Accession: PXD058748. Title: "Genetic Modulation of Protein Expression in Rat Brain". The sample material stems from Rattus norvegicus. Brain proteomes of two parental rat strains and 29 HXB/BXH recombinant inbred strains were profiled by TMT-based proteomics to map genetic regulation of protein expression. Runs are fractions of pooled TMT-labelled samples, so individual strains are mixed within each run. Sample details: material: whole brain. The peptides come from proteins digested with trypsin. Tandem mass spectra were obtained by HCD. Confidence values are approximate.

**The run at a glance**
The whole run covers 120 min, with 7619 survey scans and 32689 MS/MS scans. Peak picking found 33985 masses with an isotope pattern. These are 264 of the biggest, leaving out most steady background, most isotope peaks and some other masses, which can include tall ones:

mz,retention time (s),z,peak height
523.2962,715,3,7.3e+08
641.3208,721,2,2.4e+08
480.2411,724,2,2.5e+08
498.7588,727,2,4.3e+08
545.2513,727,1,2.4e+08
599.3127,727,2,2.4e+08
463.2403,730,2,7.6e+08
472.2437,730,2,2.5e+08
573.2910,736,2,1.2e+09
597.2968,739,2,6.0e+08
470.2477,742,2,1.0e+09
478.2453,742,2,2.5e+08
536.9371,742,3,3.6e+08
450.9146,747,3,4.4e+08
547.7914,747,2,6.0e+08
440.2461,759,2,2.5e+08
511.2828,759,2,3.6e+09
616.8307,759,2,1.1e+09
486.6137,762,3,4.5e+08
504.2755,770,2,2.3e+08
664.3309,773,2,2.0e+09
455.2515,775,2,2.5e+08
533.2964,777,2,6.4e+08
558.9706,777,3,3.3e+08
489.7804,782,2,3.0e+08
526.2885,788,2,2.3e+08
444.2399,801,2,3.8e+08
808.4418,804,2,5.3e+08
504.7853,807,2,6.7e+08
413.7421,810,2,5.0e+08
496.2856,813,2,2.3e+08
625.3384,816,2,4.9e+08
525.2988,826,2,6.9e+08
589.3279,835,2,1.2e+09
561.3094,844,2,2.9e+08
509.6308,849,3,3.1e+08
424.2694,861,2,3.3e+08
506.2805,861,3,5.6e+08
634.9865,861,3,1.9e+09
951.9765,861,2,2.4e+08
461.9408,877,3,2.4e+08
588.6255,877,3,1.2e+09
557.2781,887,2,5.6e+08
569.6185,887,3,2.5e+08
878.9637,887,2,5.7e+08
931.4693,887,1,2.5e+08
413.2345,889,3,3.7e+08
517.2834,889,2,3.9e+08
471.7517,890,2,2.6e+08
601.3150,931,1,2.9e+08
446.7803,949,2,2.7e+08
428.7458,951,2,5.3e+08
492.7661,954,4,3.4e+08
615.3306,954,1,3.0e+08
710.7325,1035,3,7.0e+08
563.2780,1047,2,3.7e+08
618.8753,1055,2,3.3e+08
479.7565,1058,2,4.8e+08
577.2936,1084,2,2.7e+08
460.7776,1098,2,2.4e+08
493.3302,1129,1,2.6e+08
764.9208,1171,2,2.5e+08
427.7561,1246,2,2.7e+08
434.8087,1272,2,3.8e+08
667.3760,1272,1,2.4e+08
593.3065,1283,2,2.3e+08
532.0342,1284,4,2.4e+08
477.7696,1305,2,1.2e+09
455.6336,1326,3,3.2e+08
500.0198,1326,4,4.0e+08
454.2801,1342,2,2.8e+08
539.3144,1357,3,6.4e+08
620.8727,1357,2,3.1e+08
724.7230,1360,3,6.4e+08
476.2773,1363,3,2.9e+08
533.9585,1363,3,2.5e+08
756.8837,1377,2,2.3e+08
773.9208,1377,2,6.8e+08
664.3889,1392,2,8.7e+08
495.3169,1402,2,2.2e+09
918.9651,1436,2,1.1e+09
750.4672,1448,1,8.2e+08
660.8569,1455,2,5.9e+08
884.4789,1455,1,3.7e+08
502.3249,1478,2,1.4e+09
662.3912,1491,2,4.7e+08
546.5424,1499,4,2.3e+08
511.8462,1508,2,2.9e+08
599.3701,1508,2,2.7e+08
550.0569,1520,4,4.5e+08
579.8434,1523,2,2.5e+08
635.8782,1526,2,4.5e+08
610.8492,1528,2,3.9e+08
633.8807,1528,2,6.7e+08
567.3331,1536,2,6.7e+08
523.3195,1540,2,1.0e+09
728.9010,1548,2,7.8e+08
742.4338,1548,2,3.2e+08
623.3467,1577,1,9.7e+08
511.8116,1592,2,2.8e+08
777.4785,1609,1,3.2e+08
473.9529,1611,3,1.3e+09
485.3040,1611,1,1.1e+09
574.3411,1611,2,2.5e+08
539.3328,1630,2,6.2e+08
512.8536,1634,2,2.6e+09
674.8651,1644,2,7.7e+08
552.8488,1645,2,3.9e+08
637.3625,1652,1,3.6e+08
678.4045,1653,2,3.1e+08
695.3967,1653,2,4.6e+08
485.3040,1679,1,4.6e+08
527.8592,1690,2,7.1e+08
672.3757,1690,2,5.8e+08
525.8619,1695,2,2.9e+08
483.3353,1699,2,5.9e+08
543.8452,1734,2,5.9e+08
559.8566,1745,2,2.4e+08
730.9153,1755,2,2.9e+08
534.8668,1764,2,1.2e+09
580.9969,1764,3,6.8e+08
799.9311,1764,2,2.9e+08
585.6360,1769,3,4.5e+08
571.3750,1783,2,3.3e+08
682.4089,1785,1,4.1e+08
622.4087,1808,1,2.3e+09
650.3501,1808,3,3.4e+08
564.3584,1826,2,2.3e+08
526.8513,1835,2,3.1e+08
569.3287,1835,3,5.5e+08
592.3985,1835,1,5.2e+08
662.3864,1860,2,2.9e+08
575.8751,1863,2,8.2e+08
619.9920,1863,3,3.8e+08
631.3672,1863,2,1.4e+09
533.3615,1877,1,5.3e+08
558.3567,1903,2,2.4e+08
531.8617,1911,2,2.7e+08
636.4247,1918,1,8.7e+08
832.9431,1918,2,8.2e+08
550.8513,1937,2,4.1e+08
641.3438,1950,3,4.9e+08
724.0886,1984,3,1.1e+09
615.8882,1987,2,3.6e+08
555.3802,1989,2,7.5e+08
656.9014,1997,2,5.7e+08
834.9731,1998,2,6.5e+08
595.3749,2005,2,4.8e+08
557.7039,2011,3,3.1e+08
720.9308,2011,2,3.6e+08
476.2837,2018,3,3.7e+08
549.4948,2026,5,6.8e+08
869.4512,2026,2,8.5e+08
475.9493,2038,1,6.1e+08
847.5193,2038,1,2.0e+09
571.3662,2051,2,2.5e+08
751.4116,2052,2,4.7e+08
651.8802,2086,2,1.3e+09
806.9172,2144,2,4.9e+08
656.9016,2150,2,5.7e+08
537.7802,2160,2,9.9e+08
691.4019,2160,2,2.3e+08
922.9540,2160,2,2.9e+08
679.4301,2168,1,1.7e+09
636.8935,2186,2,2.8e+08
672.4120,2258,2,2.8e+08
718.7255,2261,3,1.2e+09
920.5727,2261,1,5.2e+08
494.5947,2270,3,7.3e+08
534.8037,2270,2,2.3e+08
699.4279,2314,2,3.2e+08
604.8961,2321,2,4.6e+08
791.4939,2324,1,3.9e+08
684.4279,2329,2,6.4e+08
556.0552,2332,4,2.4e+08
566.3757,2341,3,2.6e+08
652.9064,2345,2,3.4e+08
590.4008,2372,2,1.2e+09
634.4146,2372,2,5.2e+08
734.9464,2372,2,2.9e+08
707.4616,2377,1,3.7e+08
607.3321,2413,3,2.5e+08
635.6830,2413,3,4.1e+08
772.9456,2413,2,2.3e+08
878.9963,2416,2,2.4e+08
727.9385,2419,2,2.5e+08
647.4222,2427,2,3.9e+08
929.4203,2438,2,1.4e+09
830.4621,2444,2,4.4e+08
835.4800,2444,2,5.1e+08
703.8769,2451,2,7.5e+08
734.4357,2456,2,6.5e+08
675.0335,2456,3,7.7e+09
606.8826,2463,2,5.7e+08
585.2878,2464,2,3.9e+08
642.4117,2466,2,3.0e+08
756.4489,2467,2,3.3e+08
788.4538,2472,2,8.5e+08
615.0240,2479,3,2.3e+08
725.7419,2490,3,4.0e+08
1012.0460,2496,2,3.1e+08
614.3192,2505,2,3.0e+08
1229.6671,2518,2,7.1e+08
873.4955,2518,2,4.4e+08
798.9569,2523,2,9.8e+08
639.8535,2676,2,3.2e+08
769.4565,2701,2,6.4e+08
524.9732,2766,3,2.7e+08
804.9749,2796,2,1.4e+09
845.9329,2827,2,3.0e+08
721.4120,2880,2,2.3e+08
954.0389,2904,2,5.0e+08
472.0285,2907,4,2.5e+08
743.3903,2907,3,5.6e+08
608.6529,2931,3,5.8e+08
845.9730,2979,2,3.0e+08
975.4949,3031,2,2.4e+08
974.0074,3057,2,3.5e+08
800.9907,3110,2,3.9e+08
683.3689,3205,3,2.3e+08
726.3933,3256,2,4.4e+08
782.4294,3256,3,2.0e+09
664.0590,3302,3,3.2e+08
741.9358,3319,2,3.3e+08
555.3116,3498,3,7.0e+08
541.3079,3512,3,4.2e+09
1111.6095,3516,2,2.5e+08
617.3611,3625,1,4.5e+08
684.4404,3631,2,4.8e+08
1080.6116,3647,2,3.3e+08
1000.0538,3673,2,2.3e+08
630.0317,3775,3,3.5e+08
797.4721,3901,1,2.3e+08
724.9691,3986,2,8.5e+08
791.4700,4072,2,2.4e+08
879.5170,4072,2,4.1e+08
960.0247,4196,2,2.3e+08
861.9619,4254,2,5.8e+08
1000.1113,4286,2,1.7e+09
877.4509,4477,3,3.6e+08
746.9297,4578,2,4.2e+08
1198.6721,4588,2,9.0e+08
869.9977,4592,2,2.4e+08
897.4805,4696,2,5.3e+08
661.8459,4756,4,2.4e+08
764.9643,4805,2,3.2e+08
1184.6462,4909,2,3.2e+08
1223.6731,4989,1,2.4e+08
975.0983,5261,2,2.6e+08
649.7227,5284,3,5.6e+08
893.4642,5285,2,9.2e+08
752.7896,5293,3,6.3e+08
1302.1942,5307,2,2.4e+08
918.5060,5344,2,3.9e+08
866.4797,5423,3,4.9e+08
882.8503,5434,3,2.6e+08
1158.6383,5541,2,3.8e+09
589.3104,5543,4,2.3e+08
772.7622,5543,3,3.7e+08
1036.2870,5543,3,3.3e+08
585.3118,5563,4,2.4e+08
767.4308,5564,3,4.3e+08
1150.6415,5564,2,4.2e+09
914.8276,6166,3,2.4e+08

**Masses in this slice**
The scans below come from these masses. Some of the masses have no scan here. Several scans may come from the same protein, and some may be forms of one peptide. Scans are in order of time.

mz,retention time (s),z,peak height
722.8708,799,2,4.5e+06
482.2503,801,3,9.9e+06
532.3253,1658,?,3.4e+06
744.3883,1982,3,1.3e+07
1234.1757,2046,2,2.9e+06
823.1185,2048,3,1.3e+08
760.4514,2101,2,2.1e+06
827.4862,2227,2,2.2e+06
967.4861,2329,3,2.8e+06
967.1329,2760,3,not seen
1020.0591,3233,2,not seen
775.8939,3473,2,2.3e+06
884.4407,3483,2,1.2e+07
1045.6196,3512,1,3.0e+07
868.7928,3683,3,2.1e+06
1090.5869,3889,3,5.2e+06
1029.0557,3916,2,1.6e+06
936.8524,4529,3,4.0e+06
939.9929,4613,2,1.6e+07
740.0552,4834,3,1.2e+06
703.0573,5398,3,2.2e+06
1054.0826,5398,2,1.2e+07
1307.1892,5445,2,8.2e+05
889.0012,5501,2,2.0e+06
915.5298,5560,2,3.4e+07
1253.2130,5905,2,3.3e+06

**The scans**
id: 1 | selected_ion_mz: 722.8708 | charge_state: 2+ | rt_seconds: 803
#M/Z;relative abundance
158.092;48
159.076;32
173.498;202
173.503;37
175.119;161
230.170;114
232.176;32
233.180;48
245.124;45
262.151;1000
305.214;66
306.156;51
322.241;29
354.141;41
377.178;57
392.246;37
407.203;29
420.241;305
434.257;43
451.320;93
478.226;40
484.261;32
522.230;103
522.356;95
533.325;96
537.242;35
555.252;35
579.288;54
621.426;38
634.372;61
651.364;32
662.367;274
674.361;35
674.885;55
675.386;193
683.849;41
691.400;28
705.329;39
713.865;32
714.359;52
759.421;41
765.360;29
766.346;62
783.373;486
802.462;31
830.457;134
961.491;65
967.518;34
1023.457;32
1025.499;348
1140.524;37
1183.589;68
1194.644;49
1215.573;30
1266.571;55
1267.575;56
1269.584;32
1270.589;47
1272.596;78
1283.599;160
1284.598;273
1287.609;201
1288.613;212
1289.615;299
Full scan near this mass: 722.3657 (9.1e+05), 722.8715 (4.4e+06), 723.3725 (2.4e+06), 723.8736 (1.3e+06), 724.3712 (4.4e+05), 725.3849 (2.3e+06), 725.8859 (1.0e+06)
Possible peptides: {"[TMTpro]-DLEPAHTDSR": 0.99}
Identified fragments: [(158.092, "y1-NH3"), (175.119, "y1"), (245.124, "y2-NH3"), (262.151, "y2"), (305.214, "whole tag"), (306.156, "int(PAH)"), (354.141, "int(HTD)"), (377.178, "y3"), (392.246, "a1"), (407.203, "int(PAHT)"), (420.241, "b1"), (478.226, "y4"), (484.261, "b6^2+"), (522.230, "int(PAHTD)"), (533.325, "b2"), (634.372, "a3"), (662.367, "b3"), (713.865, "precursor-H2O^2+"), (714.359, "precursor-NH3^2+"), (759.421, "b4"), (765.360, "y7-H2O"), (766.346, "y7-NH3"), (783.373, "y7"), (802.462, "a5"), (830.457, "b5"), (967.518, "b6"), (1025.499, "y9"), (1183.589, "b8")]

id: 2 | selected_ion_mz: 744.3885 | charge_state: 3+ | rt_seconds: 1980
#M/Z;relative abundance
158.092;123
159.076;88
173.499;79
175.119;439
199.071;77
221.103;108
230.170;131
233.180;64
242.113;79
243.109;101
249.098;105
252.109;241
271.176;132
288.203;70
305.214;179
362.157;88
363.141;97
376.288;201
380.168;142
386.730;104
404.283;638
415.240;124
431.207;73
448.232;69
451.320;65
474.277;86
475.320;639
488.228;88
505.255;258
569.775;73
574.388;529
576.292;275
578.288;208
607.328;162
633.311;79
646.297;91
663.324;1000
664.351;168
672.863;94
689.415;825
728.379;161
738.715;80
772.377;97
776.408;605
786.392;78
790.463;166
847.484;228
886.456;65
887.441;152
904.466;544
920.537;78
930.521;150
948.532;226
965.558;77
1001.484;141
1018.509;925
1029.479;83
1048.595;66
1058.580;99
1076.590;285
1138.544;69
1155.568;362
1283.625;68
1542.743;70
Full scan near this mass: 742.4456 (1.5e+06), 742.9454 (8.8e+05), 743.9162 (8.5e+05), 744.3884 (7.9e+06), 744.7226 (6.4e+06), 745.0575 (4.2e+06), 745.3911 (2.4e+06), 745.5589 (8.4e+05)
Possible peptides: {"[TMTpro]-VAVDTGTQHNQISAGC[Carbamidomethyl]LR": 0.99}
Identified fragments: [(158.092, "y1-NH3"), (159.076, "int(TG)"), (175.119, "y1"), (243.109, "int(NQ)"), (252.109, "int(HN)"), (271.176, "y2-NH3"), (288.203, "y2"), (305.214, "whole tag"), (376.288, "a1"), (380.168, "int(QHN)"), (404.283, "b1"), (431.207, "y3-NH3"), (448.232, "y3"), (475.320, "b2"), (488.228, "y4-NH3"), (505.255, "y4"), (569.775, "y10-NH3^2+"), (574.388, "b3"), (576.292, "y5"), (578.288, "y10^2+"), (607.328, "b9^2+"), (633.311, "y11-H2O^2+"), (646.297, "y6-NH3"), (663.324, "y6"), (664.351, "b10^2+"), (689.415, "b4"), (728.379, "b11^2+"), (738.715, "precursor-NH3^3+"), (776.408, "y7"), (790.463, "b5"), (847.484, "b6"), (886.456, "y8-H2O"), (887.441, "y8-NH3"), (904.466, "y8"), (920.537, "a7"), (930.521, "b7-H2O"), (948.532, "b7"), (1001.484, "y9-NH3"), (1018.509, "y9"), (1048.595, "a8"), (1058.580, "b8-H2O"), (1076.590, "b8"), (1138.544, "y10-NH3"), (1155.568, "y10"), (1283.625, "y11"), (1542.743, "y14")]

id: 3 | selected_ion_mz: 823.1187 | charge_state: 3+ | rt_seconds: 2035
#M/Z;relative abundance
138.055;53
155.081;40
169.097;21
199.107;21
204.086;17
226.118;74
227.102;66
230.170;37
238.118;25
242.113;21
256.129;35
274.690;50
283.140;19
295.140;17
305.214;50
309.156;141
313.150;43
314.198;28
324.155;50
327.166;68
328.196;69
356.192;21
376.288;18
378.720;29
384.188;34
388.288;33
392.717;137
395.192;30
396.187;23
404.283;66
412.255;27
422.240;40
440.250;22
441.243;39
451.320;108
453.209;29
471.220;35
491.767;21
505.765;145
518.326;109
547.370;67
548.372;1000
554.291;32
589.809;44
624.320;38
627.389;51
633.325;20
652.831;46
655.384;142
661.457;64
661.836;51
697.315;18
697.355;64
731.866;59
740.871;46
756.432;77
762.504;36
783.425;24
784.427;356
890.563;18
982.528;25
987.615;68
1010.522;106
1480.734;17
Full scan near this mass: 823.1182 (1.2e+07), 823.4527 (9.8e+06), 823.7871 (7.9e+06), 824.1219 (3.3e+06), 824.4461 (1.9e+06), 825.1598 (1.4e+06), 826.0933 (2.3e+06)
Possible peptides: {"[TMTpro]-VNHEPEPASGASPGATIPK[TMTpro]": 0.99}
Identified fragments: [(155.081, "int(PG)"), (169.097, "int(PA)"), (199.107, "int(EP-CO)"), (226.118, "int(PGA)"), (227.102, "int(EP)"), (238.118, "int(PAS-H2O)"), (242.113, "int(SPG)"), (256.129, "int(PAS)"), (274.690, "y2^2+"), (305.214, "whole tag"), (313.150, "int(PASG)"), (324.155, "int(PEP)"), (327.166, "int(PGAT)"), (328.196, "b3^2+"), (376.288, "a1"), (384.188, "int(PASGA)"), (392.717, "b4^2+"), (395.192, "int(PEPA)"), (404.283, "b1"), (440.250, "int(PGATI)"), (441.243, "b5^2+"), (451.320, "y1"), (471.220, "int(PASGAS)"), (505.765, "b6^2+"), (518.326, "b2"), (548.372, "y2"), (554.291, "b7^2+"), (589.809, "b8^2+"), (624.320, "b9-H2O^2+"), (627.389, "a3"), (633.325, "b9^2+"), (652.831, "b10-H2O^2+"), (655.384, "b3"), (661.457, "y3"), (661.836, "b10^2+"), (697.355, "b11^2+"), (731.866, "b12-H2O^2+"), (740.871, "b12^2+"), (756.432, "a4"), (762.504, "y4"), (784.427, "b4"), (890.563, "y6"), (982.528, "a6"), (987.615, "y7"), (1010.522, "b6"), (1480.734, "b12")]

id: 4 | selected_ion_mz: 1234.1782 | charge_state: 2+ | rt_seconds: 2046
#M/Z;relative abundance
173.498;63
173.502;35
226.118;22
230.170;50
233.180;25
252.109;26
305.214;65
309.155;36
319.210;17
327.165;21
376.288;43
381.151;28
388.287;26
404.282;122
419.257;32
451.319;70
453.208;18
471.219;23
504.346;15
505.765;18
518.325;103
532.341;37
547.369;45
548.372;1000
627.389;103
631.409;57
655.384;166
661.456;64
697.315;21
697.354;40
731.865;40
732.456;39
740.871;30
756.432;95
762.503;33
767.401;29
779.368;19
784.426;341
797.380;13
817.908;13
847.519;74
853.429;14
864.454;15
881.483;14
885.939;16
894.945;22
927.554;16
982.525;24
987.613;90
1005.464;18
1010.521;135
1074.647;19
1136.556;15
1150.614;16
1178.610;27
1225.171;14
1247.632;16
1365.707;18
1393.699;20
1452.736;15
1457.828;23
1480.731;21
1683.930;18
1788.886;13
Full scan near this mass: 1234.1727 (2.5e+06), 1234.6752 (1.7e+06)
Same neutral mass as scan 3, at another charge and at about the same time. The peaks in common include scan 3's b11^2+, b12, b12^2+, y1, y2, y3, y4 and y7.
Possible peptides: {"[TMTpro]-VNHEPEPASGASPGATIPK[TMTpro]": 0.99}
Identified fragments: [(226.118, "int(PGA)"), (252.109, "int(NH)"), (305.214, "whole tag"), (327.165, "int(PGAT)"), (376.288, "a1"), (381.151, "int(NHE)"), (404.282, "b1"), (451.319, "y1"), (471.219, "int(PASGAS)"), (518.325, "b2"), (548.372, "y2"), (627.389, "a3"), (655.384, "b3"), (661.456, "y3"), (697.354, "b11^2+"), (731.865, "b12-H2O^2+"), (740.871, "b12^2+"), (756.432, "a4"), (762.503, "y4"), (767.401, "b4-NH3"), (784.426, "b4"), (817.908, "b14^2+"), (853.429, "b15^2+"), (864.454, "b5-NH3"), (881.483, "b5"), (894.945, "b16-H2O^2+"), (982.525, "a6"), (987.613, "y7"), (1010.521, "b6"), (1074.647, "y8"), (1150.614, "a8"), (1178.610, "b8"), (1225.171, "precursor-H2O^2+"), (1247.632, "b9-H2O"), (1365.707, "a11"), (1393.699, "b11"), (1452.736, "a12"), (1457.828, "y13"), (1480.731, "b12"), (1683.930, "y15"), (1788.886, "b16-H2O")]

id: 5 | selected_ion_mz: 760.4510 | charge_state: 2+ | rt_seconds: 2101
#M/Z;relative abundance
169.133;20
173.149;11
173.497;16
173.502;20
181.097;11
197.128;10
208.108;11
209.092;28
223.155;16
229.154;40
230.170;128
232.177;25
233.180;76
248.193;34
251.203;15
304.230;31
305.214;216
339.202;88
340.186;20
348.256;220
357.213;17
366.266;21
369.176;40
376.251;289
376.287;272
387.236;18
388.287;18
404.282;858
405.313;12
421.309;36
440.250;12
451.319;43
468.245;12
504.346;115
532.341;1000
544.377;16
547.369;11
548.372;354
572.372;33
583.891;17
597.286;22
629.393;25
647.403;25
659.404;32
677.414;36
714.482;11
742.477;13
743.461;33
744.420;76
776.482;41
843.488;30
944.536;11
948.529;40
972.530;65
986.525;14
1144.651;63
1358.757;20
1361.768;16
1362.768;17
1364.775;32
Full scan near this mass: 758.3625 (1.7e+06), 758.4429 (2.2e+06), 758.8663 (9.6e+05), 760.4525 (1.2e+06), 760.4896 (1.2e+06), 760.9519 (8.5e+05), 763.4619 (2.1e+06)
Possible peptides: {"[TMTpro]-APVGDVEPK[TMTpro]": 0.99}
Identified fragments: [(305.214, "whole tag"), (348.256, "a1"), (369.176, "int(PVGD)"), (376.251, "b1"), (451.319, "y1"), (468.245, "int(PVGDV)"), (544.377, "a3"), (548.372, "y2"), (572.372, "b3"), (597.286, "int(PVGDVE)"), (629.393, "b4"), (659.404, "y3-H2O"), (677.414, "y3"), (744.420, "b5"), (776.482, "y4"), (843.488, "b6"), (944.536, "a7"), (948.529, "y6"), (972.530, "b7"), (1144.651, "y8")]

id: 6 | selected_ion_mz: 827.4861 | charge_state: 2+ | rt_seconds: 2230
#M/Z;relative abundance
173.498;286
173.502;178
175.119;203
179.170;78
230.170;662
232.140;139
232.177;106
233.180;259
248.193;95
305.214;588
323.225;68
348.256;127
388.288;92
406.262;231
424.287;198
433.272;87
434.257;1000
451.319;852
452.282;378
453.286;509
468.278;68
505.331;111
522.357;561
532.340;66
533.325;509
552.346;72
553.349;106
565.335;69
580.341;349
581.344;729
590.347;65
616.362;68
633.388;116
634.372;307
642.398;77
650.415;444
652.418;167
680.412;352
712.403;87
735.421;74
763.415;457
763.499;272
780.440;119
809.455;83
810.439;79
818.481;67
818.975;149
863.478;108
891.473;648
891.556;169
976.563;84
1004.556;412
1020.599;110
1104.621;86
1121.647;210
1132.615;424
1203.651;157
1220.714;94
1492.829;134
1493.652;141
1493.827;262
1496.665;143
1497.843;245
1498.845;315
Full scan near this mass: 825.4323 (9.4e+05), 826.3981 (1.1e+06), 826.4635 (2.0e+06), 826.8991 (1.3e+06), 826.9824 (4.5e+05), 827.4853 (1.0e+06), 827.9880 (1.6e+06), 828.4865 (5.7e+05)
Possible peptides: {"[TMTpro]-EVTEQLQAK[TMTpro]": 0.98}
Identified fragments: [(305.214, "whole tag"), (406.262, "a1"), (434.257, "b1"), (451.319, "y1"), (505.331, "a2"), (522.357, "y2"), (533.325, "b2"), (616.362, "b3-H2O"), (633.388, "y3-NH3"), (634.372, "b3"), (650.415, "y3"), (735.421, "a4"), (763.415, "b4"), (763.499, "y4"), (818.481, "precursor-H2O^2+"), (818.975, "precursor-NH3^2+"), (863.478, "a5"), (891.473, "b5"), (891.556, "y5"), (976.563, "a6"), (1004.556, "b6"), (1020.599, "y6"), (1104.621, "y7-NH3"), (1121.647, "y7"), (1132.615, "b7"), (1203.651, "b8"), (1220.714, "y8")]

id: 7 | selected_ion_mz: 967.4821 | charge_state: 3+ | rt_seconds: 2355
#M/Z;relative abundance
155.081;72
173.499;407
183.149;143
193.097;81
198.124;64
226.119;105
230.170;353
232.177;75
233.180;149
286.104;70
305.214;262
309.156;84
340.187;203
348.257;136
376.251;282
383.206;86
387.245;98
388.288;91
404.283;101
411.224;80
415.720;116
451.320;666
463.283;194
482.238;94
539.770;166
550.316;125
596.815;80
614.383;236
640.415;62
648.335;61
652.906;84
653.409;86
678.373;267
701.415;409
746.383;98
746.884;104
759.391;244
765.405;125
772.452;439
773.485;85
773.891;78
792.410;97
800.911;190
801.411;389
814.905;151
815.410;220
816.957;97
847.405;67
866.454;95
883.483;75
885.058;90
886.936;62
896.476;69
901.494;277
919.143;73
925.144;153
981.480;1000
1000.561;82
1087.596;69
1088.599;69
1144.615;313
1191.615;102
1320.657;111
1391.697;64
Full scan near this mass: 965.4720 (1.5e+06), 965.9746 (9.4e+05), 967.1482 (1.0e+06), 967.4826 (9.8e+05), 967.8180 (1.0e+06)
Possible peptides: {"[TMTpro]-ASSQSTDPLEAM[Oxidation]AM[Oxidation]GSVEASYK[TMTpro]": 0.90}
Identified fragments: [(305.214, "whole tag"), (340.187, "int(PLE)"), (348.257, "a1"), (376.251, "b1"), (411.224, "int(PLEA)"), (451.320, "y1"), (463.283, "b2"), (550.316, "b3"), (614.383, "y2"), (678.373, "b4"), (701.415, "y3"), (765.405, "b5"), (772.452, "y4"), (866.454, "b6"), (883.483, "y5-H2O"), (901.494, "y5"), (981.480, "b7"), (1000.561, "y6"), (1087.596, "y7"), (1088.599, "y7 M+1"), (1144.615, "y8"), (1191.615, "b9"), (1320.657, "b10"), (1391.697, "b11")]

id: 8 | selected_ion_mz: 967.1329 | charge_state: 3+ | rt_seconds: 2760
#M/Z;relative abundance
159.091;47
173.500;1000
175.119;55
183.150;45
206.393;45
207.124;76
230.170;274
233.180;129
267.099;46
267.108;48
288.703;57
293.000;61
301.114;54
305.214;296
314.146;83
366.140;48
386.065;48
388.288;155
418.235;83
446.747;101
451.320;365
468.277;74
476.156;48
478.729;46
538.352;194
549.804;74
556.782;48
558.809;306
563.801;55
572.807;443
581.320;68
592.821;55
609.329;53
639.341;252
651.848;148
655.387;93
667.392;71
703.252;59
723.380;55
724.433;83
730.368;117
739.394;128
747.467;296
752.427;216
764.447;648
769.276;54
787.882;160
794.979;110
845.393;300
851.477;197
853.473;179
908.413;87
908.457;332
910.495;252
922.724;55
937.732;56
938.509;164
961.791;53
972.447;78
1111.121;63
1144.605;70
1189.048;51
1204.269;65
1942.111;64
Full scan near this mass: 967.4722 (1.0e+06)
Possible peptides: {"[TMTpro]-YGNLTGPHWEDDGSQSSPESK[TMTpro]": 0.99}
Identified fragments: [(159.091, "Imm-W"), (305.214, "whole tag"), (451.320, "y1"), (468.277, "b1"), (538.352, "y2"), (563.801, "b8-H2O^2+"), (572.807, "b8^2+"), (639.341, "b3"), (667.392, "y3"), (724.433, "a4"), (730.368, "b10^2+"), (752.427, "b4"), (764.447, "y4"), (787.882, "b11^2+"), (845.393, "b12^2+"), (851.477, "y5"), (853.473, "b5"), (908.413, "b14-H2O^2+"), (910.495, "b6"), (938.509, "y6"), (972.447, "b15-H2O^2+"), (1144.605, "b8")]

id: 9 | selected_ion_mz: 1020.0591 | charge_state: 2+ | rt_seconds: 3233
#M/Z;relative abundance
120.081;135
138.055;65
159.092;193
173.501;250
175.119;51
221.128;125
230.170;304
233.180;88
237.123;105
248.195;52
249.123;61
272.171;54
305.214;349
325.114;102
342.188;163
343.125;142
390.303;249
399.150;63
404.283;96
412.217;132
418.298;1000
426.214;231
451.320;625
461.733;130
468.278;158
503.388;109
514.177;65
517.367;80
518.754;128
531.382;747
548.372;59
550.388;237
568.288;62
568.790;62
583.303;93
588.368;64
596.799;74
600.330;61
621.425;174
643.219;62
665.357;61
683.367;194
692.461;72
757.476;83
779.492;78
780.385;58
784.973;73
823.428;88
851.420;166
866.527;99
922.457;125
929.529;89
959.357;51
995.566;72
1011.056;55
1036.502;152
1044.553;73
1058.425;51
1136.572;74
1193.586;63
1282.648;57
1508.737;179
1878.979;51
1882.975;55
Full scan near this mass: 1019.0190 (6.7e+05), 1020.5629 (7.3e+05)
Possible peptides: {"[TMTpro]-LLPEGDDESSAAVK[TMTpro]": 0.99}
Identified fragments: [(305.214, "whole tag"), (390.303, "a1"), (399.150, "int(PEGD)"), (418.298, "b1"), (451.320, "y1"), (503.388, "a2"), (514.177, "int(PEGDD)"), (531.382, "b2"), (550.388, "y2"), (621.425, "y3"), (643.219, "int(PEGDDE)"), (692.461, "y4"), (757.476, "b4"), (779.492, "y5"), (866.527, "y6"), (929.529, "b6"), (995.566, "y7"), (1011.056, "precursor-H2O^2+"), (1044.553, "b7"), (1282.648, "y10"), (1508.737, "y12")]

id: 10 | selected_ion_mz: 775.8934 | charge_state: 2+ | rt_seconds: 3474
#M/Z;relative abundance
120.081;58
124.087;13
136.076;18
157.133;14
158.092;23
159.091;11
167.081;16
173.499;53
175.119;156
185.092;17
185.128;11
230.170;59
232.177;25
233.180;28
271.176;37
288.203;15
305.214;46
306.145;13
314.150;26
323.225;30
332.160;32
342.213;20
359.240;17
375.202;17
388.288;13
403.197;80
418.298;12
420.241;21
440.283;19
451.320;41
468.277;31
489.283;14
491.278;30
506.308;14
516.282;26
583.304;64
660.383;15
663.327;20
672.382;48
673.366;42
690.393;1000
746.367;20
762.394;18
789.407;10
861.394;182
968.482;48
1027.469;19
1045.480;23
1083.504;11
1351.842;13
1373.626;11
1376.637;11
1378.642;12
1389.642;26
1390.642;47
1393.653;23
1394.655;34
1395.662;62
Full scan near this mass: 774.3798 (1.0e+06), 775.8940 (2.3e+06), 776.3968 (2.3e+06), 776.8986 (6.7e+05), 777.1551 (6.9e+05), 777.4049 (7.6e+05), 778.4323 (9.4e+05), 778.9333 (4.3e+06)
Possible peptides: {"[TMTpro]-YDYDPSFAIR": 0.99}
Identified fragments: [(120.081, "Imm-F"), (136.076, "Imm-Y"), (157.133, "int(AI-CO)"), (158.092, "y1-NH3"), (167.081, "int(PS-H2O)"), (175.119, "y1"), (185.092, "int(PS)"), (185.128, "int(AI)"), (271.176, "y2-NH3"), (288.203, "y2"), (305.214, "whole tag"), (306.145, "int(SFA)"), (314.150, "int(PSF-H2O)"), (332.160, "int(PSF)"), (342.213, "y3-NH3"), (359.240, "y3"), (403.197, "int(PSFA)"), (440.283, "a1"), (468.277, "b1"), (489.283, "y4-NH3"), (506.308, "y4"), (516.282, "int(PSFAI)"), (583.304, "b2"), (672.382, "y6-H2O"), (673.366, "y6-NH3"), (690.393, "y6"), (746.367, "b3"), (861.394, "b4"), (968.482, "y8"), (1027.469, "b6-H2O"), (1045.480, "b6"), (1083.504, "y9")]

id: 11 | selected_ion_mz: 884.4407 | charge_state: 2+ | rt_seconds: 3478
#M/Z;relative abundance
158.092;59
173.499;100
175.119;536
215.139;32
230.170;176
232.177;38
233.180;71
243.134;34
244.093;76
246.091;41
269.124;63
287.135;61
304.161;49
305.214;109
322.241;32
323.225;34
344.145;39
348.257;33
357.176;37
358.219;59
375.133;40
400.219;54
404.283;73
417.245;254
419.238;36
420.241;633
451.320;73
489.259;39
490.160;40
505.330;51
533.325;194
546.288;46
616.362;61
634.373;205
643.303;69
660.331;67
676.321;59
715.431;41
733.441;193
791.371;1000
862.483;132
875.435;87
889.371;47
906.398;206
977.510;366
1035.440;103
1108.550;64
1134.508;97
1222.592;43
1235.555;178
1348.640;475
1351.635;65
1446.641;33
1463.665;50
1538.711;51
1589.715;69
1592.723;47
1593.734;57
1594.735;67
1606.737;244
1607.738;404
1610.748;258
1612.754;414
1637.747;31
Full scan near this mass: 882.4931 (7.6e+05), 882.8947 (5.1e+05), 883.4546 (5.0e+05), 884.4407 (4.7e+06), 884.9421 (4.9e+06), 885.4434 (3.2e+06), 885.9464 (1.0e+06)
Possible peptides: {"[TMTpro]-DITVEDMNELER": 0.99}
Identified fragments: [(158.092, "y1-NH3"), (175.119, "y1"), (215.139, "int(IT)"), (243.134, "int(EL)"), (244.093, "int(NE)"), (246.091, "int(MN)"), (287.135, "y2-NH3"), (304.161, "y2"), (305.214, "whole tag"), (344.145, "int(VED)"), (357.176, "int(NEL)"), (375.133, "int(MNE)"), (400.219, "y3-NH3"), (417.245, "y3"), (420.241, "b1"), (490.160, "int(EDMN)"), (505.330, "a2"), (533.325, "b2"), (546.288, "y4"), (616.362, "b3-H2O"), (634.373, "b3"), (643.303, "y5-NH3"), (660.331, "y5"), (715.431, "b4-H2O"), (733.441, "b4"), (791.371, "y6"), (862.483, "b5"), (875.435, "precursor-H2O^2+"), (889.371, "y7-NH3"), (906.398, "y7"), (977.510, "b6"), (1035.440, "y8"), (1108.550, "b7"), (1134.508, "y9"), (1222.592, "b8"), (1235.555, "y10"), (1348.640, "y11"), (1351.635, "b9")]

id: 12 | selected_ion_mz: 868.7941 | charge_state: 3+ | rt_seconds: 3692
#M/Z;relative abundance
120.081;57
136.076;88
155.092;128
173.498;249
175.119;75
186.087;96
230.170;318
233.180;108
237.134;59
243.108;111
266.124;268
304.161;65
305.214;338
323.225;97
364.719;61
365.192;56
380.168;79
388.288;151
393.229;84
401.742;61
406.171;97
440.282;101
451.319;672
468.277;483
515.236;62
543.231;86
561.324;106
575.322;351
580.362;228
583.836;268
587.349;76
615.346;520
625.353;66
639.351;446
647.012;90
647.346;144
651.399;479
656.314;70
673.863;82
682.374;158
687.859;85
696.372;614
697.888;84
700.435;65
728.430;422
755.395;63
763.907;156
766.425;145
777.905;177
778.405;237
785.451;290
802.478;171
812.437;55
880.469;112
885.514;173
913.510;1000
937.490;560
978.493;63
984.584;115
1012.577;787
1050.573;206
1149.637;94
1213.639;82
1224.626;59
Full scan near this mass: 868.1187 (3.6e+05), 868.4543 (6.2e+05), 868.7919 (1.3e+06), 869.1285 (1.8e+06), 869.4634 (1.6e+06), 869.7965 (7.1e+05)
Possible peptides: {"[TMTpro]-YFLGQVHQNYIGNDAEK[TMTpro]": 0.99}
Identified fragments: [(120.081, "Imm-F"), (136.076, "Imm-Y"), (186.087, "int(GQ)"), (237.134, "int(VH)"), (243.108, "int(QN)"), (266.124, "int(HQ)"), (305.214, "whole tag"), (365.192, "int(QVH)"), (380.168, "int(HQN)"), (406.171, "int(QNY)"), (440.282, "a1"), (451.319, "y1"), (468.277, "b1"), (543.231, "int(HQNY)"), (575.322, "b7^2+"), (580.362, "y2"), (587.349, "a2"), (615.346, "b2"), (639.351, "b8^2+"), (651.399, "y3"), (687.859, "b9-NH3^2+"), (696.372, "b9^2+"), (700.435, "a3"), (728.430, "b3"), (766.425, "y4"), (777.905, "b10^2+"), (778.405, "b10^2+ M+1"), (785.451, "b4"), (880.469, "y5"), (885.514, "a5"), (913.510, "b5"), (937.490, "y6"), (984.584, "a6"), (1012.577, "b6"), (1050.573, "y7"), (1149.637, "b7"), (1213.639, "y8")]

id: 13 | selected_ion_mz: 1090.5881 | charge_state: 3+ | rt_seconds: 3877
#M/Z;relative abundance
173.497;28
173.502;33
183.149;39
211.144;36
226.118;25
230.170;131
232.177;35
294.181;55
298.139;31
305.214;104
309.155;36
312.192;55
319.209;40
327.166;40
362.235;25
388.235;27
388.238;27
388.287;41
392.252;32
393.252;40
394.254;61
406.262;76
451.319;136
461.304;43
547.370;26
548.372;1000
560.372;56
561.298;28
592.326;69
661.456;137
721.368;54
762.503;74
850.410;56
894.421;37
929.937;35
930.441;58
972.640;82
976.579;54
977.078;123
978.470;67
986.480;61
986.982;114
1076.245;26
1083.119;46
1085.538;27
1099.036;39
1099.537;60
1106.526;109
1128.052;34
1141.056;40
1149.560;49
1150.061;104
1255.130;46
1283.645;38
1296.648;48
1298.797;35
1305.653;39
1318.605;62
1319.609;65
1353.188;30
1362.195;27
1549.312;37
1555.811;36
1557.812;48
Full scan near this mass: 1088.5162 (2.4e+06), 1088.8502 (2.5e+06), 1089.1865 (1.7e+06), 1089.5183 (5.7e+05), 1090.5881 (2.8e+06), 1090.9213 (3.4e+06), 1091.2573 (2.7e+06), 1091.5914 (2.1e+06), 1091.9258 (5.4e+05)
Possible peptides: {"[TMTpro]-TGEEEQQPDSRPEALPGATPLTLPK[TMTpro]": 0.99}
Identified fragments: [(183.149, "int(LP-CO)"), (211.144, "int(LP)"), (226.118, "int(QP)"), (294.181, "int(TPL-H2O)"), (298.139, "int(PEA)"), (305.214, "whole tag"), (312.192, "int(TPL)"), (327.166, "int(PGAT)"), (406.262, "b1"), (451.319, "y1"), (548.372, "y2"), (592.326, "b3"), (661.456, "y3"), (721.368, "b4"), (762.503, "y4"), (850.410, "b5"), (894.421, "b13^2+"), (929.937, "b14^2+"), (930.441, "b14^2+ M+1"), (972.640, "y6"), (976.579, "y16^2+"), (977.078, "y16^2+ M+1"), (978.470, "b6"), (986.480, "b15^2+"), (986.982, "b15^2+ M+1"), (1099.036, "b18^2+"), (1099.537, "b18^2+ M+1"), (1106.526, "b7"), (1141.056, "b19-NH3^2+"), (1149.560, "b19^2+"), (1150.061, "b19^2+ M+1"), (1296.648, "b22-NH3^2+"), (1298.797, "y10"), (1318.605, "b9"), (1319.609, "b9 M+1"), (1353.188, "b23-NH3^2+")]

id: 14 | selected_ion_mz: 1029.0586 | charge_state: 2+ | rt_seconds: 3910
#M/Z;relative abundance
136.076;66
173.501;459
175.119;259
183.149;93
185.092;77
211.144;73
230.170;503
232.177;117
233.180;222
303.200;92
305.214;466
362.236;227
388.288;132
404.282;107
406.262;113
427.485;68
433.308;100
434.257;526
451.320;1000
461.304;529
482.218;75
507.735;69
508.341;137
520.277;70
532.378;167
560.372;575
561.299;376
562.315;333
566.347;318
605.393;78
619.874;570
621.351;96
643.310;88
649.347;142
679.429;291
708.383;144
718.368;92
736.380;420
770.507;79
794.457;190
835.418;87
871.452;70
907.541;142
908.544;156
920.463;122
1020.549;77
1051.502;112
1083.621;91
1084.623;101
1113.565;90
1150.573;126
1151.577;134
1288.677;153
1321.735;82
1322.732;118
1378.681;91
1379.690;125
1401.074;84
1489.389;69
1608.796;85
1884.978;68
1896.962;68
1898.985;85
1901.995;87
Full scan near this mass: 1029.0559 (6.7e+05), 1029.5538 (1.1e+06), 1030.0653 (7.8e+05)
Possible peptides: {"[TMTpro]-EQSSPSMVLDIDK[TMTpro]": 0.99}
Identified fragments: [(305.214, "whole tag"), (406.262, "a1"), (433.308, "y1-H2O"), (434.257, "b1"), (451.320, "y1"), (562.315, "b2"), (566.347, "y2"), (621.351, "a3"), (643.310, "int(PSMVLD)"), (649.347, "b3"), (679.429, "y3"), (708.383, "a4"), (718.368, "b4-H2O"), (736.380, "b4"), (794.457, "y4"), (907.541, "y5"), (908.544, "y5 M+1"), (920.463, "b6"), (1020.549, "precursor-NH3^2+"), (1051.502, "b7"), (1150.573, "b8"), (1151.577, "b8 M+1"), (1321.735, "y9"), (1322.732, "y9 M+1"), (1378.681, "b10"), (1379.690, "b10 M+1")]

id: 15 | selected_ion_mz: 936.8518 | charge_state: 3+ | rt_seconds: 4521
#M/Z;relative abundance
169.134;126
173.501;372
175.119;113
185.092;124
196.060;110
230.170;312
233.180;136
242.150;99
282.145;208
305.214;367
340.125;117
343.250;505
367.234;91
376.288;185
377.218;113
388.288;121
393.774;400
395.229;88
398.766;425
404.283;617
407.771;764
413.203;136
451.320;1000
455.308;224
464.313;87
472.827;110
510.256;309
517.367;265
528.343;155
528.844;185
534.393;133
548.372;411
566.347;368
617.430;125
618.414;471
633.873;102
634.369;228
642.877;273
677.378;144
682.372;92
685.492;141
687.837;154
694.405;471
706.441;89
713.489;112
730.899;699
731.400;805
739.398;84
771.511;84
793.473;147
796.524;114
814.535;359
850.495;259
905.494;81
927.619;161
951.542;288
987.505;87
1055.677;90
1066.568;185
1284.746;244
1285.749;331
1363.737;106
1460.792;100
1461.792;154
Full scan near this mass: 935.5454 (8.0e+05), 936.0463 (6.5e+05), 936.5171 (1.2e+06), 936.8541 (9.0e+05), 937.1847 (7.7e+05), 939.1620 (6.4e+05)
Possible peptides: {"[TMTpro]-VLM[Oxidation]LTLQNDPPSLDTGVQDK[TMTpro]": 0.99}
Identified fragments: [(282.145, "int(PPS)"), (305.214, "whole tag"), (376.288, "a1"), (395.229, "int(PPSL)"), (404.283, "b1"), (413.203, "int(PSLD)"), (451.320, "y1"), (510.256, "int(PPSLD)"), (517.367, "b2"), (566.347, "y2"), (677.378, "y3-NH3"), (682.372, "y10^2+"), (694.405, "y3"), (713.489, "b4-CH4SO"), (730.899, "y11^2+"), (731.400, "y11^2+ M+1"), (793.473, "y4"), (814.535, "b5-CH4SO"), (850.495, "y5"), (927.619, "b6-CH4SO"), (951.542, "y6"), (1055.677, "b7-CH4SO"), (1066.568, "y7"), (1284.746, "b9-CH4SO"), (1285.749, "b9-CH4SO M+1"), (1363.737, "y10"), (1460.792, "y11"), (1461.792, "y11 M+1")]

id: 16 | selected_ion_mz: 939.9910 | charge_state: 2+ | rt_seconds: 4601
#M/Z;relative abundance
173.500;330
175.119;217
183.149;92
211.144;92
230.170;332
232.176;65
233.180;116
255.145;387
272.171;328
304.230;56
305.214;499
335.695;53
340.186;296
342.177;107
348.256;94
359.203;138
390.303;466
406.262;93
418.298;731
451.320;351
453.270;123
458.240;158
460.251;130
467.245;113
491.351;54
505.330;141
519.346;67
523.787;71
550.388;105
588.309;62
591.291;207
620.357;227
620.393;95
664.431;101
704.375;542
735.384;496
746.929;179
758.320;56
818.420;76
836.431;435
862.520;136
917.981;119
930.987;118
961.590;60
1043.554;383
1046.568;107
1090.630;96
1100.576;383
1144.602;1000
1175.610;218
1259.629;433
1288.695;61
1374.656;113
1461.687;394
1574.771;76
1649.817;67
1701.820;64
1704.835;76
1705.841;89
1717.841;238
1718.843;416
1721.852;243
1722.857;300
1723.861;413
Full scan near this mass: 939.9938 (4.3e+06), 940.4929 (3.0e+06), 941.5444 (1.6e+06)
Possible peptides: {"[TMTpro]-ISDDTPLEIMTSPR": 0.99}
Identified fragments: [(175.119, "y1"), (183.149, "int(PL-CO)"), (211.144, "int(PL)"), (255.145, "y2-NH3"), (272.171, "y2"), (305.214, "whole tag"), (340.186, "int(PLE)"), (342.177, "y3-NH3"), (359.203, "y3"), (390.303, "a1"), (418.298, "b1"), (453.270, "int(PLEI)"), (460.251, "y4"), (505.330, "b2"), (591.291, "y5"), (620.357, "b3"), (704.375, "y6"), (735.384, "b4"), (818.420, "b5-H2O"), (836.431, "b5"), (930.987, "precursor-H2O^2+"), (1043.554, "y9"), (1046.568, "b7"), (1144.602, "y10"), (1175.610, "b8"), (1259.629, "y11"), (1288.695, "b9"), (1374.656, "y12"), (1461.687, "y13")]

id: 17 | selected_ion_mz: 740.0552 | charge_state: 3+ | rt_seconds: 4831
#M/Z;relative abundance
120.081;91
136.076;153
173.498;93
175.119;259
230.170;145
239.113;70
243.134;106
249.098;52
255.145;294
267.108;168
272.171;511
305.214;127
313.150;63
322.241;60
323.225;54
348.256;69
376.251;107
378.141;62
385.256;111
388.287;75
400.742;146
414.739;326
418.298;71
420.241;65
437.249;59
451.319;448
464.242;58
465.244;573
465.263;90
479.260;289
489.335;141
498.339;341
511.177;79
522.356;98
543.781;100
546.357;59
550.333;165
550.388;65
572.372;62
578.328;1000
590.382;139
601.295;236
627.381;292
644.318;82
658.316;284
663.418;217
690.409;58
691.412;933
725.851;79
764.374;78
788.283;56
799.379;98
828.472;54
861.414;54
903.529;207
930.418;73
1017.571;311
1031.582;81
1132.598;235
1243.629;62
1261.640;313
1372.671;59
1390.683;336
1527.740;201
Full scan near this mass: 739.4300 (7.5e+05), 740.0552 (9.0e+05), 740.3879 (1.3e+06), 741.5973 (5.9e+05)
Possible peptides: {"[TMTpro]-C[Carbamidomethyl]LIHEEDNYIELIPR": 0.99}
Identified fragments: [(136.076, "Imm-Y"), (175.119, "y1"), (239.113, "int(HE-CO)"), (243.134, "int(IE)"), (249.098, "int(HE-H2O)"), (255.145, "y2-NH3"), (267.108, "int(HE)"), (272.171, "y2"), (305.214, "whole tag"), (385.256, "y3"), (414.739, "b4^2+"), (437.249, "a1"), (465.244, "b1"), (479.260, "b5^2+"), (498.339, "y4"), (511.177, "int(HEED)"), (543.781, "b6^2+"), (550.333, "a2"), (578.328, "b2"), (601.295, "b7^2+"), (627.381, "y5"), (658.316, "b8^2+"), (663.418, "a3"), (691.412, "b3"), (764.374, "y12^2+"), (828.472, "b4"), (903.529, "y7"), (1017.571, "y8"), (1132.598, "y9"), (1243.629, "y10-H2O"), (1261.640, "y10"), (1372.671, "y11-H2O"), (1390.683, "y11"), (1527.740, "y12")]

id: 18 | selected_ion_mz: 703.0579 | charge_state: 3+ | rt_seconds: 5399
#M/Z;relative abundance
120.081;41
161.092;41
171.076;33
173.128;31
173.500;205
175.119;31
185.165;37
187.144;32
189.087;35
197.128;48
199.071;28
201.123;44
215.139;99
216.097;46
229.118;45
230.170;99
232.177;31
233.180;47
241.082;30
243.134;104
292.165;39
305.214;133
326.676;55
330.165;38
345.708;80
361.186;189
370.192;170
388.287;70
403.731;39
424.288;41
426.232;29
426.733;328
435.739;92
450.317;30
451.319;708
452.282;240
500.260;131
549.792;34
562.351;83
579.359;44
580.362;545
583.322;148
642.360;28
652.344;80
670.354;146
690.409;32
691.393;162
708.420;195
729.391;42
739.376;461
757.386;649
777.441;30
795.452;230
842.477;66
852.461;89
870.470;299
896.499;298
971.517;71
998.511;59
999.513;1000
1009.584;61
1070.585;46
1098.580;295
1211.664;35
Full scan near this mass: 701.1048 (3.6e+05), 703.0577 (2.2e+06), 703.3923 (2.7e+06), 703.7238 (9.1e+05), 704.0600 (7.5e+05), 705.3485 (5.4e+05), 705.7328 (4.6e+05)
Possible peptides: {"[TMTpro]-FMSSIEVITSQEK[TMTpro]": 0.99}
Identified fragments: [(120.081, "Imm-F"), (161.092, "int(TS-CO)"), (171.076, "int(TS-H2O)"), (173.128, "int(SI-CO)"), (187.144, "int(IT-CO)"), (189.087, "int(TS)"), (197.128, "int(IT-H2O)"), (201.123, "int(SI)"), (215.139, "int(IT)"), (216.097, "int(SQ)"), (229.118, "int(EV)"), (243.134, "int(IE)"), (305.214, "whole tag"), (330.165, "int(SIE)"), (345.708, "y3-H2O^2+"), (424.288, "a1"), (451.319, "y1"), (452.282, "b1"), (562.351, "y2-H2O"), (580.362, "y2"), (583.322, "b2"), (642.360, "a3"), (652.344, "b3-H2O"), (670.354, "b3"), (690.409, "y3-H2O"), (691.393, "y3-NH3"), (708.420, "y3"), (729.391, "a4"), (739.376, "b4-H2O"), (757.386, "b4"), (777.441, "y4-H2O"), (795.452, "y4"), (842.477, "a5"), (852.461, "b5-H2O"), (870.470, "b5"), (896.499, "y5"), (971.517, "a6"), (999.513, "b6"), (1009.584, "y6"), (1070.585, "a7"), (1098.580, "b7"), (1211.664, "b8")]

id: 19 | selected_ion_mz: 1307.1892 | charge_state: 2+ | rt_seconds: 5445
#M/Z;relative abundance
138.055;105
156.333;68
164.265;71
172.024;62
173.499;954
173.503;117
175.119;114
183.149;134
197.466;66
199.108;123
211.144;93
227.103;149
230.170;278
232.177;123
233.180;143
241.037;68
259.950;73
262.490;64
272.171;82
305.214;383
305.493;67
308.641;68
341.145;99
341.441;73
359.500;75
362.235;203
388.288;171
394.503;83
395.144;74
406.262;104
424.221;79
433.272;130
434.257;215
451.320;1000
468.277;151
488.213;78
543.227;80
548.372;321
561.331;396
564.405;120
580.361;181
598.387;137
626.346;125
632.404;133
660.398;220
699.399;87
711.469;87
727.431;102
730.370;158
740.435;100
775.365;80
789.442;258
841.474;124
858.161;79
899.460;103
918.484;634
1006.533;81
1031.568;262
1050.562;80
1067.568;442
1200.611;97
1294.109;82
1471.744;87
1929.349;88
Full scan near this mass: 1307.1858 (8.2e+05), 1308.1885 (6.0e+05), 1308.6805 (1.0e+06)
Possible peptides: {"[TMTpro]-GAQVEEIWSLEPENFEK[TMTpro]": 0.99}
Identified fragments: [(305.214, "whole tag"), (341.145, "int(PEN)"), (362.235, "b1"), (433.272, "b2"), (451.320, "y1"), (488.213, "int(PENF)"), (561.331, "b3"), (580.361, "y2"), (632.404, "a4"), (660.398, "b4"), (727.431, "y3"), (789.442, "b5"), (841.474, "y4"), (918.484, "b6"), (1031.568, "b7"), (1067.568, "y6"), (1200.611, "b8-NH3")]

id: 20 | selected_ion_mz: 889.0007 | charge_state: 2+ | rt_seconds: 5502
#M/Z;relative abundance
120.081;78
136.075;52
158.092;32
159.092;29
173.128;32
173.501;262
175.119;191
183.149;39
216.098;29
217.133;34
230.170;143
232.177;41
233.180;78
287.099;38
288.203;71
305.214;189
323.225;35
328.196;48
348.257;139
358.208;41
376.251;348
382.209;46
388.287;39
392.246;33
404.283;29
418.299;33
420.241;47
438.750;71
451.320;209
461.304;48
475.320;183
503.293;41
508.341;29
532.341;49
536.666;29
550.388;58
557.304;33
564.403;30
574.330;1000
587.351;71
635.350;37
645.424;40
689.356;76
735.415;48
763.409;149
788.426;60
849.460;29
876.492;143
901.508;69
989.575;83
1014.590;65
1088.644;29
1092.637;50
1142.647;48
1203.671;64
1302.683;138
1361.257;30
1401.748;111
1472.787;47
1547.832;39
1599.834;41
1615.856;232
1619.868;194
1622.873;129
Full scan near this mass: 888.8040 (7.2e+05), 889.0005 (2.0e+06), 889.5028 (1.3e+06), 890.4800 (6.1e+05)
Possible peptides: {"[TMTpro]-AVC[Carbamidomethyl]QLLVDAGASLR": 0.99}
Identified fragments: [(158.092, "y1-NH3"), (175.119, "y1"), (216.098, "int(GAS)"), (288.203, "y2"), (305.214, "whole tag"), (348.257, "a1"), (358.208, "y3-NH3"), (376.251, "b1"), (475.320, "b2"), (503.293, "y5"), (557.304, "y6-NH3"), (574.330, "y6"), (635.350, "b3"), (689.356, "y7"), (735.415, "a4"), (763.409, "b4"), (788.426, "y8"), (876.492, "b5"), (901.508, "y9"), (989.575, "b6"), (1014.590, "y10"), (1088.644, "b7"), (1142.647, "y11"), (1203.671, "b8"), (1302.683, "y12"), (1401.748, "y13")]

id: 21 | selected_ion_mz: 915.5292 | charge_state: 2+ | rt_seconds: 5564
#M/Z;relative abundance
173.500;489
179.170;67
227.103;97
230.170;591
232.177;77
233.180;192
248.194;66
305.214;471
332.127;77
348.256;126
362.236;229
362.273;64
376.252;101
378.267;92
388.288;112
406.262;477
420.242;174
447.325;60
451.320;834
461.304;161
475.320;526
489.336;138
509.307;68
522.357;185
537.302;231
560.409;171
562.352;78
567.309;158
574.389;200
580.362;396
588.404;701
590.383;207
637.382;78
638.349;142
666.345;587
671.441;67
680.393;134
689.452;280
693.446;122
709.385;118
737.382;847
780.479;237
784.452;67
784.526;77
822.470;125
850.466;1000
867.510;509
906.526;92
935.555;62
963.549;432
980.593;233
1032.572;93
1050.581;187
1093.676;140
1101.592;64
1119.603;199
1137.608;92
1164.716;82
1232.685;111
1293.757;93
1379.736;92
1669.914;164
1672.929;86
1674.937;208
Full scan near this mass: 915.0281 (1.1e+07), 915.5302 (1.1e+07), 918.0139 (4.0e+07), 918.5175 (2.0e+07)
Possible peptides: {"[TMTpro]-TMEALLSSIEK[TMTpro]": 0.99}
Identified fragments: [(305.214, "whole tag"), (332.127, "int(MEA)"), (378.267, "a1"), (406.262, "b1"), (451.320, "y1"), (509.307, "a2"), (537.302, "b2"), (562.352, "y2-H2O"), (580.362, "y2"), (638.349, "a3"), (666.345, "b3"), (693.446, "y3"), (709.385, "a4"), (737.382, "b4"), (780.479, "y4"), (822.470, "a5"), (850.466, "b5"), (867.510, "y5"), (906.526, "precursor-H2O^2+"), (935.555, "a6"), (963.549, "b6"), (980.593, "y6"), (1032.572, "b7-H2O"), (1050.581, "b7"), (1093.676, "y7"), (1119.603, "b8-H2O"), (1137.608, "b8"), (1164.716, "y8"), (1232.685, "b9-H2O"), (1293.757, "y9"), (1379.736, "b10")]

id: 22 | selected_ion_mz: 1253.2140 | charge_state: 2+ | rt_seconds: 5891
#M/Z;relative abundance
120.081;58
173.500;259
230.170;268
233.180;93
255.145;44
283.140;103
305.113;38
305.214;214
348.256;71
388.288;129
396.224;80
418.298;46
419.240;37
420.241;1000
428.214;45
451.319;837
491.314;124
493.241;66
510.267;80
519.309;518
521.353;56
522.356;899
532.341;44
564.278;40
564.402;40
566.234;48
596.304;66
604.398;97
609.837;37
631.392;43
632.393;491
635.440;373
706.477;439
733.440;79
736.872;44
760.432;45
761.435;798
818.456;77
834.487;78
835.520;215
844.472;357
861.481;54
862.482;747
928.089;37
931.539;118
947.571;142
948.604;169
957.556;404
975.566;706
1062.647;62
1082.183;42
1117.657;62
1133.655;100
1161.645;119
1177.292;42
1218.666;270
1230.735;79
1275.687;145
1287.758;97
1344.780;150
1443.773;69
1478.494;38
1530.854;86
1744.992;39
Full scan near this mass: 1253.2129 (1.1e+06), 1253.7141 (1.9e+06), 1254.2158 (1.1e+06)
Possible peptides: {"[TMTpro]-DVLETLWGGPANLEAIAK[TMTpro]": 0.99}
Identified fragments: [(283.140, "int(PAN)"), (305.214, "whole tag"), (396.224, "int(PANL)"), (420.241, "b1"), (428.214, "int(ANLE)"), (451.319, "y1"), (491.314, "a2"), (519.309, "b2"), (522.356, "y2"), (596.304, "int(PANLEA)"), (604.398, "a3"), (632.393, "b3"), (635.440, "y3"), (706.477, "y4"), (733.440, "a4"), (761.435, "b4"), (834.487, "a5"), (835.520, "y5"), (844.472, "b5-H2O"), (862.482, "b5"), (947.571, "a6"), (948.604, "y6"), (957.556, "b6-H2O"), (975.566, "b6"), (1062.647, "y7"), (1133.655, "a7"), (1161.645, "b7"), (1218.666, "b8"), (1230.735, "y9"), (1275.687, "b9"), (1287.758, "y10"), (1344.780, "y11"), (1443.773, "b11"), (1530.854, "y12"), (1744.992, "y14")]

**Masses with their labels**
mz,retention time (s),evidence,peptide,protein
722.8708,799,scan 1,[TMTpro]-DLEPAHTDSR,Sugp2
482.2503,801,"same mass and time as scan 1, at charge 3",[TMTpro]-DLEPAHTDSR,Sugp2
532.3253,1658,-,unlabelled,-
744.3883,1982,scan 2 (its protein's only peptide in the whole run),[TMTpro]-VAVDTGTQHNQISAGC[Carbamidomethyl]LR,Nrip2 (rests on one peptide)
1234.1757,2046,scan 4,[TMTpro]-VNHEPEPASGASPGATIPK[TMTpro],Bin1
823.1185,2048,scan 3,[TMTpro]-VNHEPEPASGASPGATIPK[TMTpro],Bin1
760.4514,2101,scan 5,[TMTpro]-APVGDVEPK[TMTpro],Pclo
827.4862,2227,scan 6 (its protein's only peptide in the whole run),[TMTpro]-EVTEQLQAK[TMTpro],Fam76a (rests on one peptide)
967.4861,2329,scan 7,[TMTpro]-ASSQSTDPLEAM[Oxidation]AM[Oxidation]GSVEASYK[TMTpro],Pkm
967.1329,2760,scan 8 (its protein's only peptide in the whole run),[TMTpro]-YGNLTGPHWEDDGSQSSPESK[TMTpro],Ralgdsl1 (rests on one peptide)
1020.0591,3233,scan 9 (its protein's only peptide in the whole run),[TMTpro]-LLPEGDDESSAAVK[TMTpro],Nid2 (rests on one peptide)
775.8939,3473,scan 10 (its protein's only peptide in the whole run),[TMTpro]-YDYDPSFAIR,Protein polybromo-1 (A6KG07) (rests on one peptide)
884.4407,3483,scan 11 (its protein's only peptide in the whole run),[TMTpro]-DITVEDMNELER,"Similar to 5730405I09Rik protein (Predicted), isoform CRA_b (A6KPN3) (rests on one peptide)"
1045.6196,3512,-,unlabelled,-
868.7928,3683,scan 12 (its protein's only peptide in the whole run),[TMTpro]-YFLGQVHQNYIGNDAEK[TMTpro],Garnl3 (rests on one peptide)
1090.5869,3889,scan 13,[TMTpro]-TGEEEQQPDSRPEALPGATPLTLPK[TMTpro],a variant or close relative of Pclo
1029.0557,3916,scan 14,[TMTpro]-EQSSPSMVLDIDK[TMTpro],Rock1
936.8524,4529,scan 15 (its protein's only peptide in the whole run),[TMTpro]-VLM[Oxidation]LTLQNDPPSLDTGVQDK[TMTpro],Oxsr1 (rests on one peptide)
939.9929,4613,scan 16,[TMTpro]-ISDDTPLEIMTSPR,Bcas3
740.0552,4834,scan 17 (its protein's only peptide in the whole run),[TMTpro]-C[Carbamidomethyl]LIHEEDNYIELIPR,Nwd2 (rests on one peptide)
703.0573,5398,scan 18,[TMTpro]-FMSSIEVITSQEK[TMTpro],Slc8a1
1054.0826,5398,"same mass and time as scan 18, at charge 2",[TMTpro]-FMSSIEVITSQEK[TMTpro],Slc8a1
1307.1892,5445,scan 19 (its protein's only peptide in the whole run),[TMTpro]-GAQVEEIWSLEPENFEK[TMTpro],Uchl5 (rests on one peptide)
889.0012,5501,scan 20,[TMTpro]-AVC[Carbamidomethyl]QLLVDAGASLR,Dgki
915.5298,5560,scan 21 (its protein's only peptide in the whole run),[TMTpro]-TMEALLSSIEK[TMTpro],Prtfdc1 (rests on one peptide)
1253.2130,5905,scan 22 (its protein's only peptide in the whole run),[TMTpro]-DVLETLWGGPANLEAIAK[TMTpro],Echdc1 (rests on one peptide)

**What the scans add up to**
- Scans 5 and 13: 2 peptides of Protein piccolo (Pclo, Q9JKS6) or of its close relatives.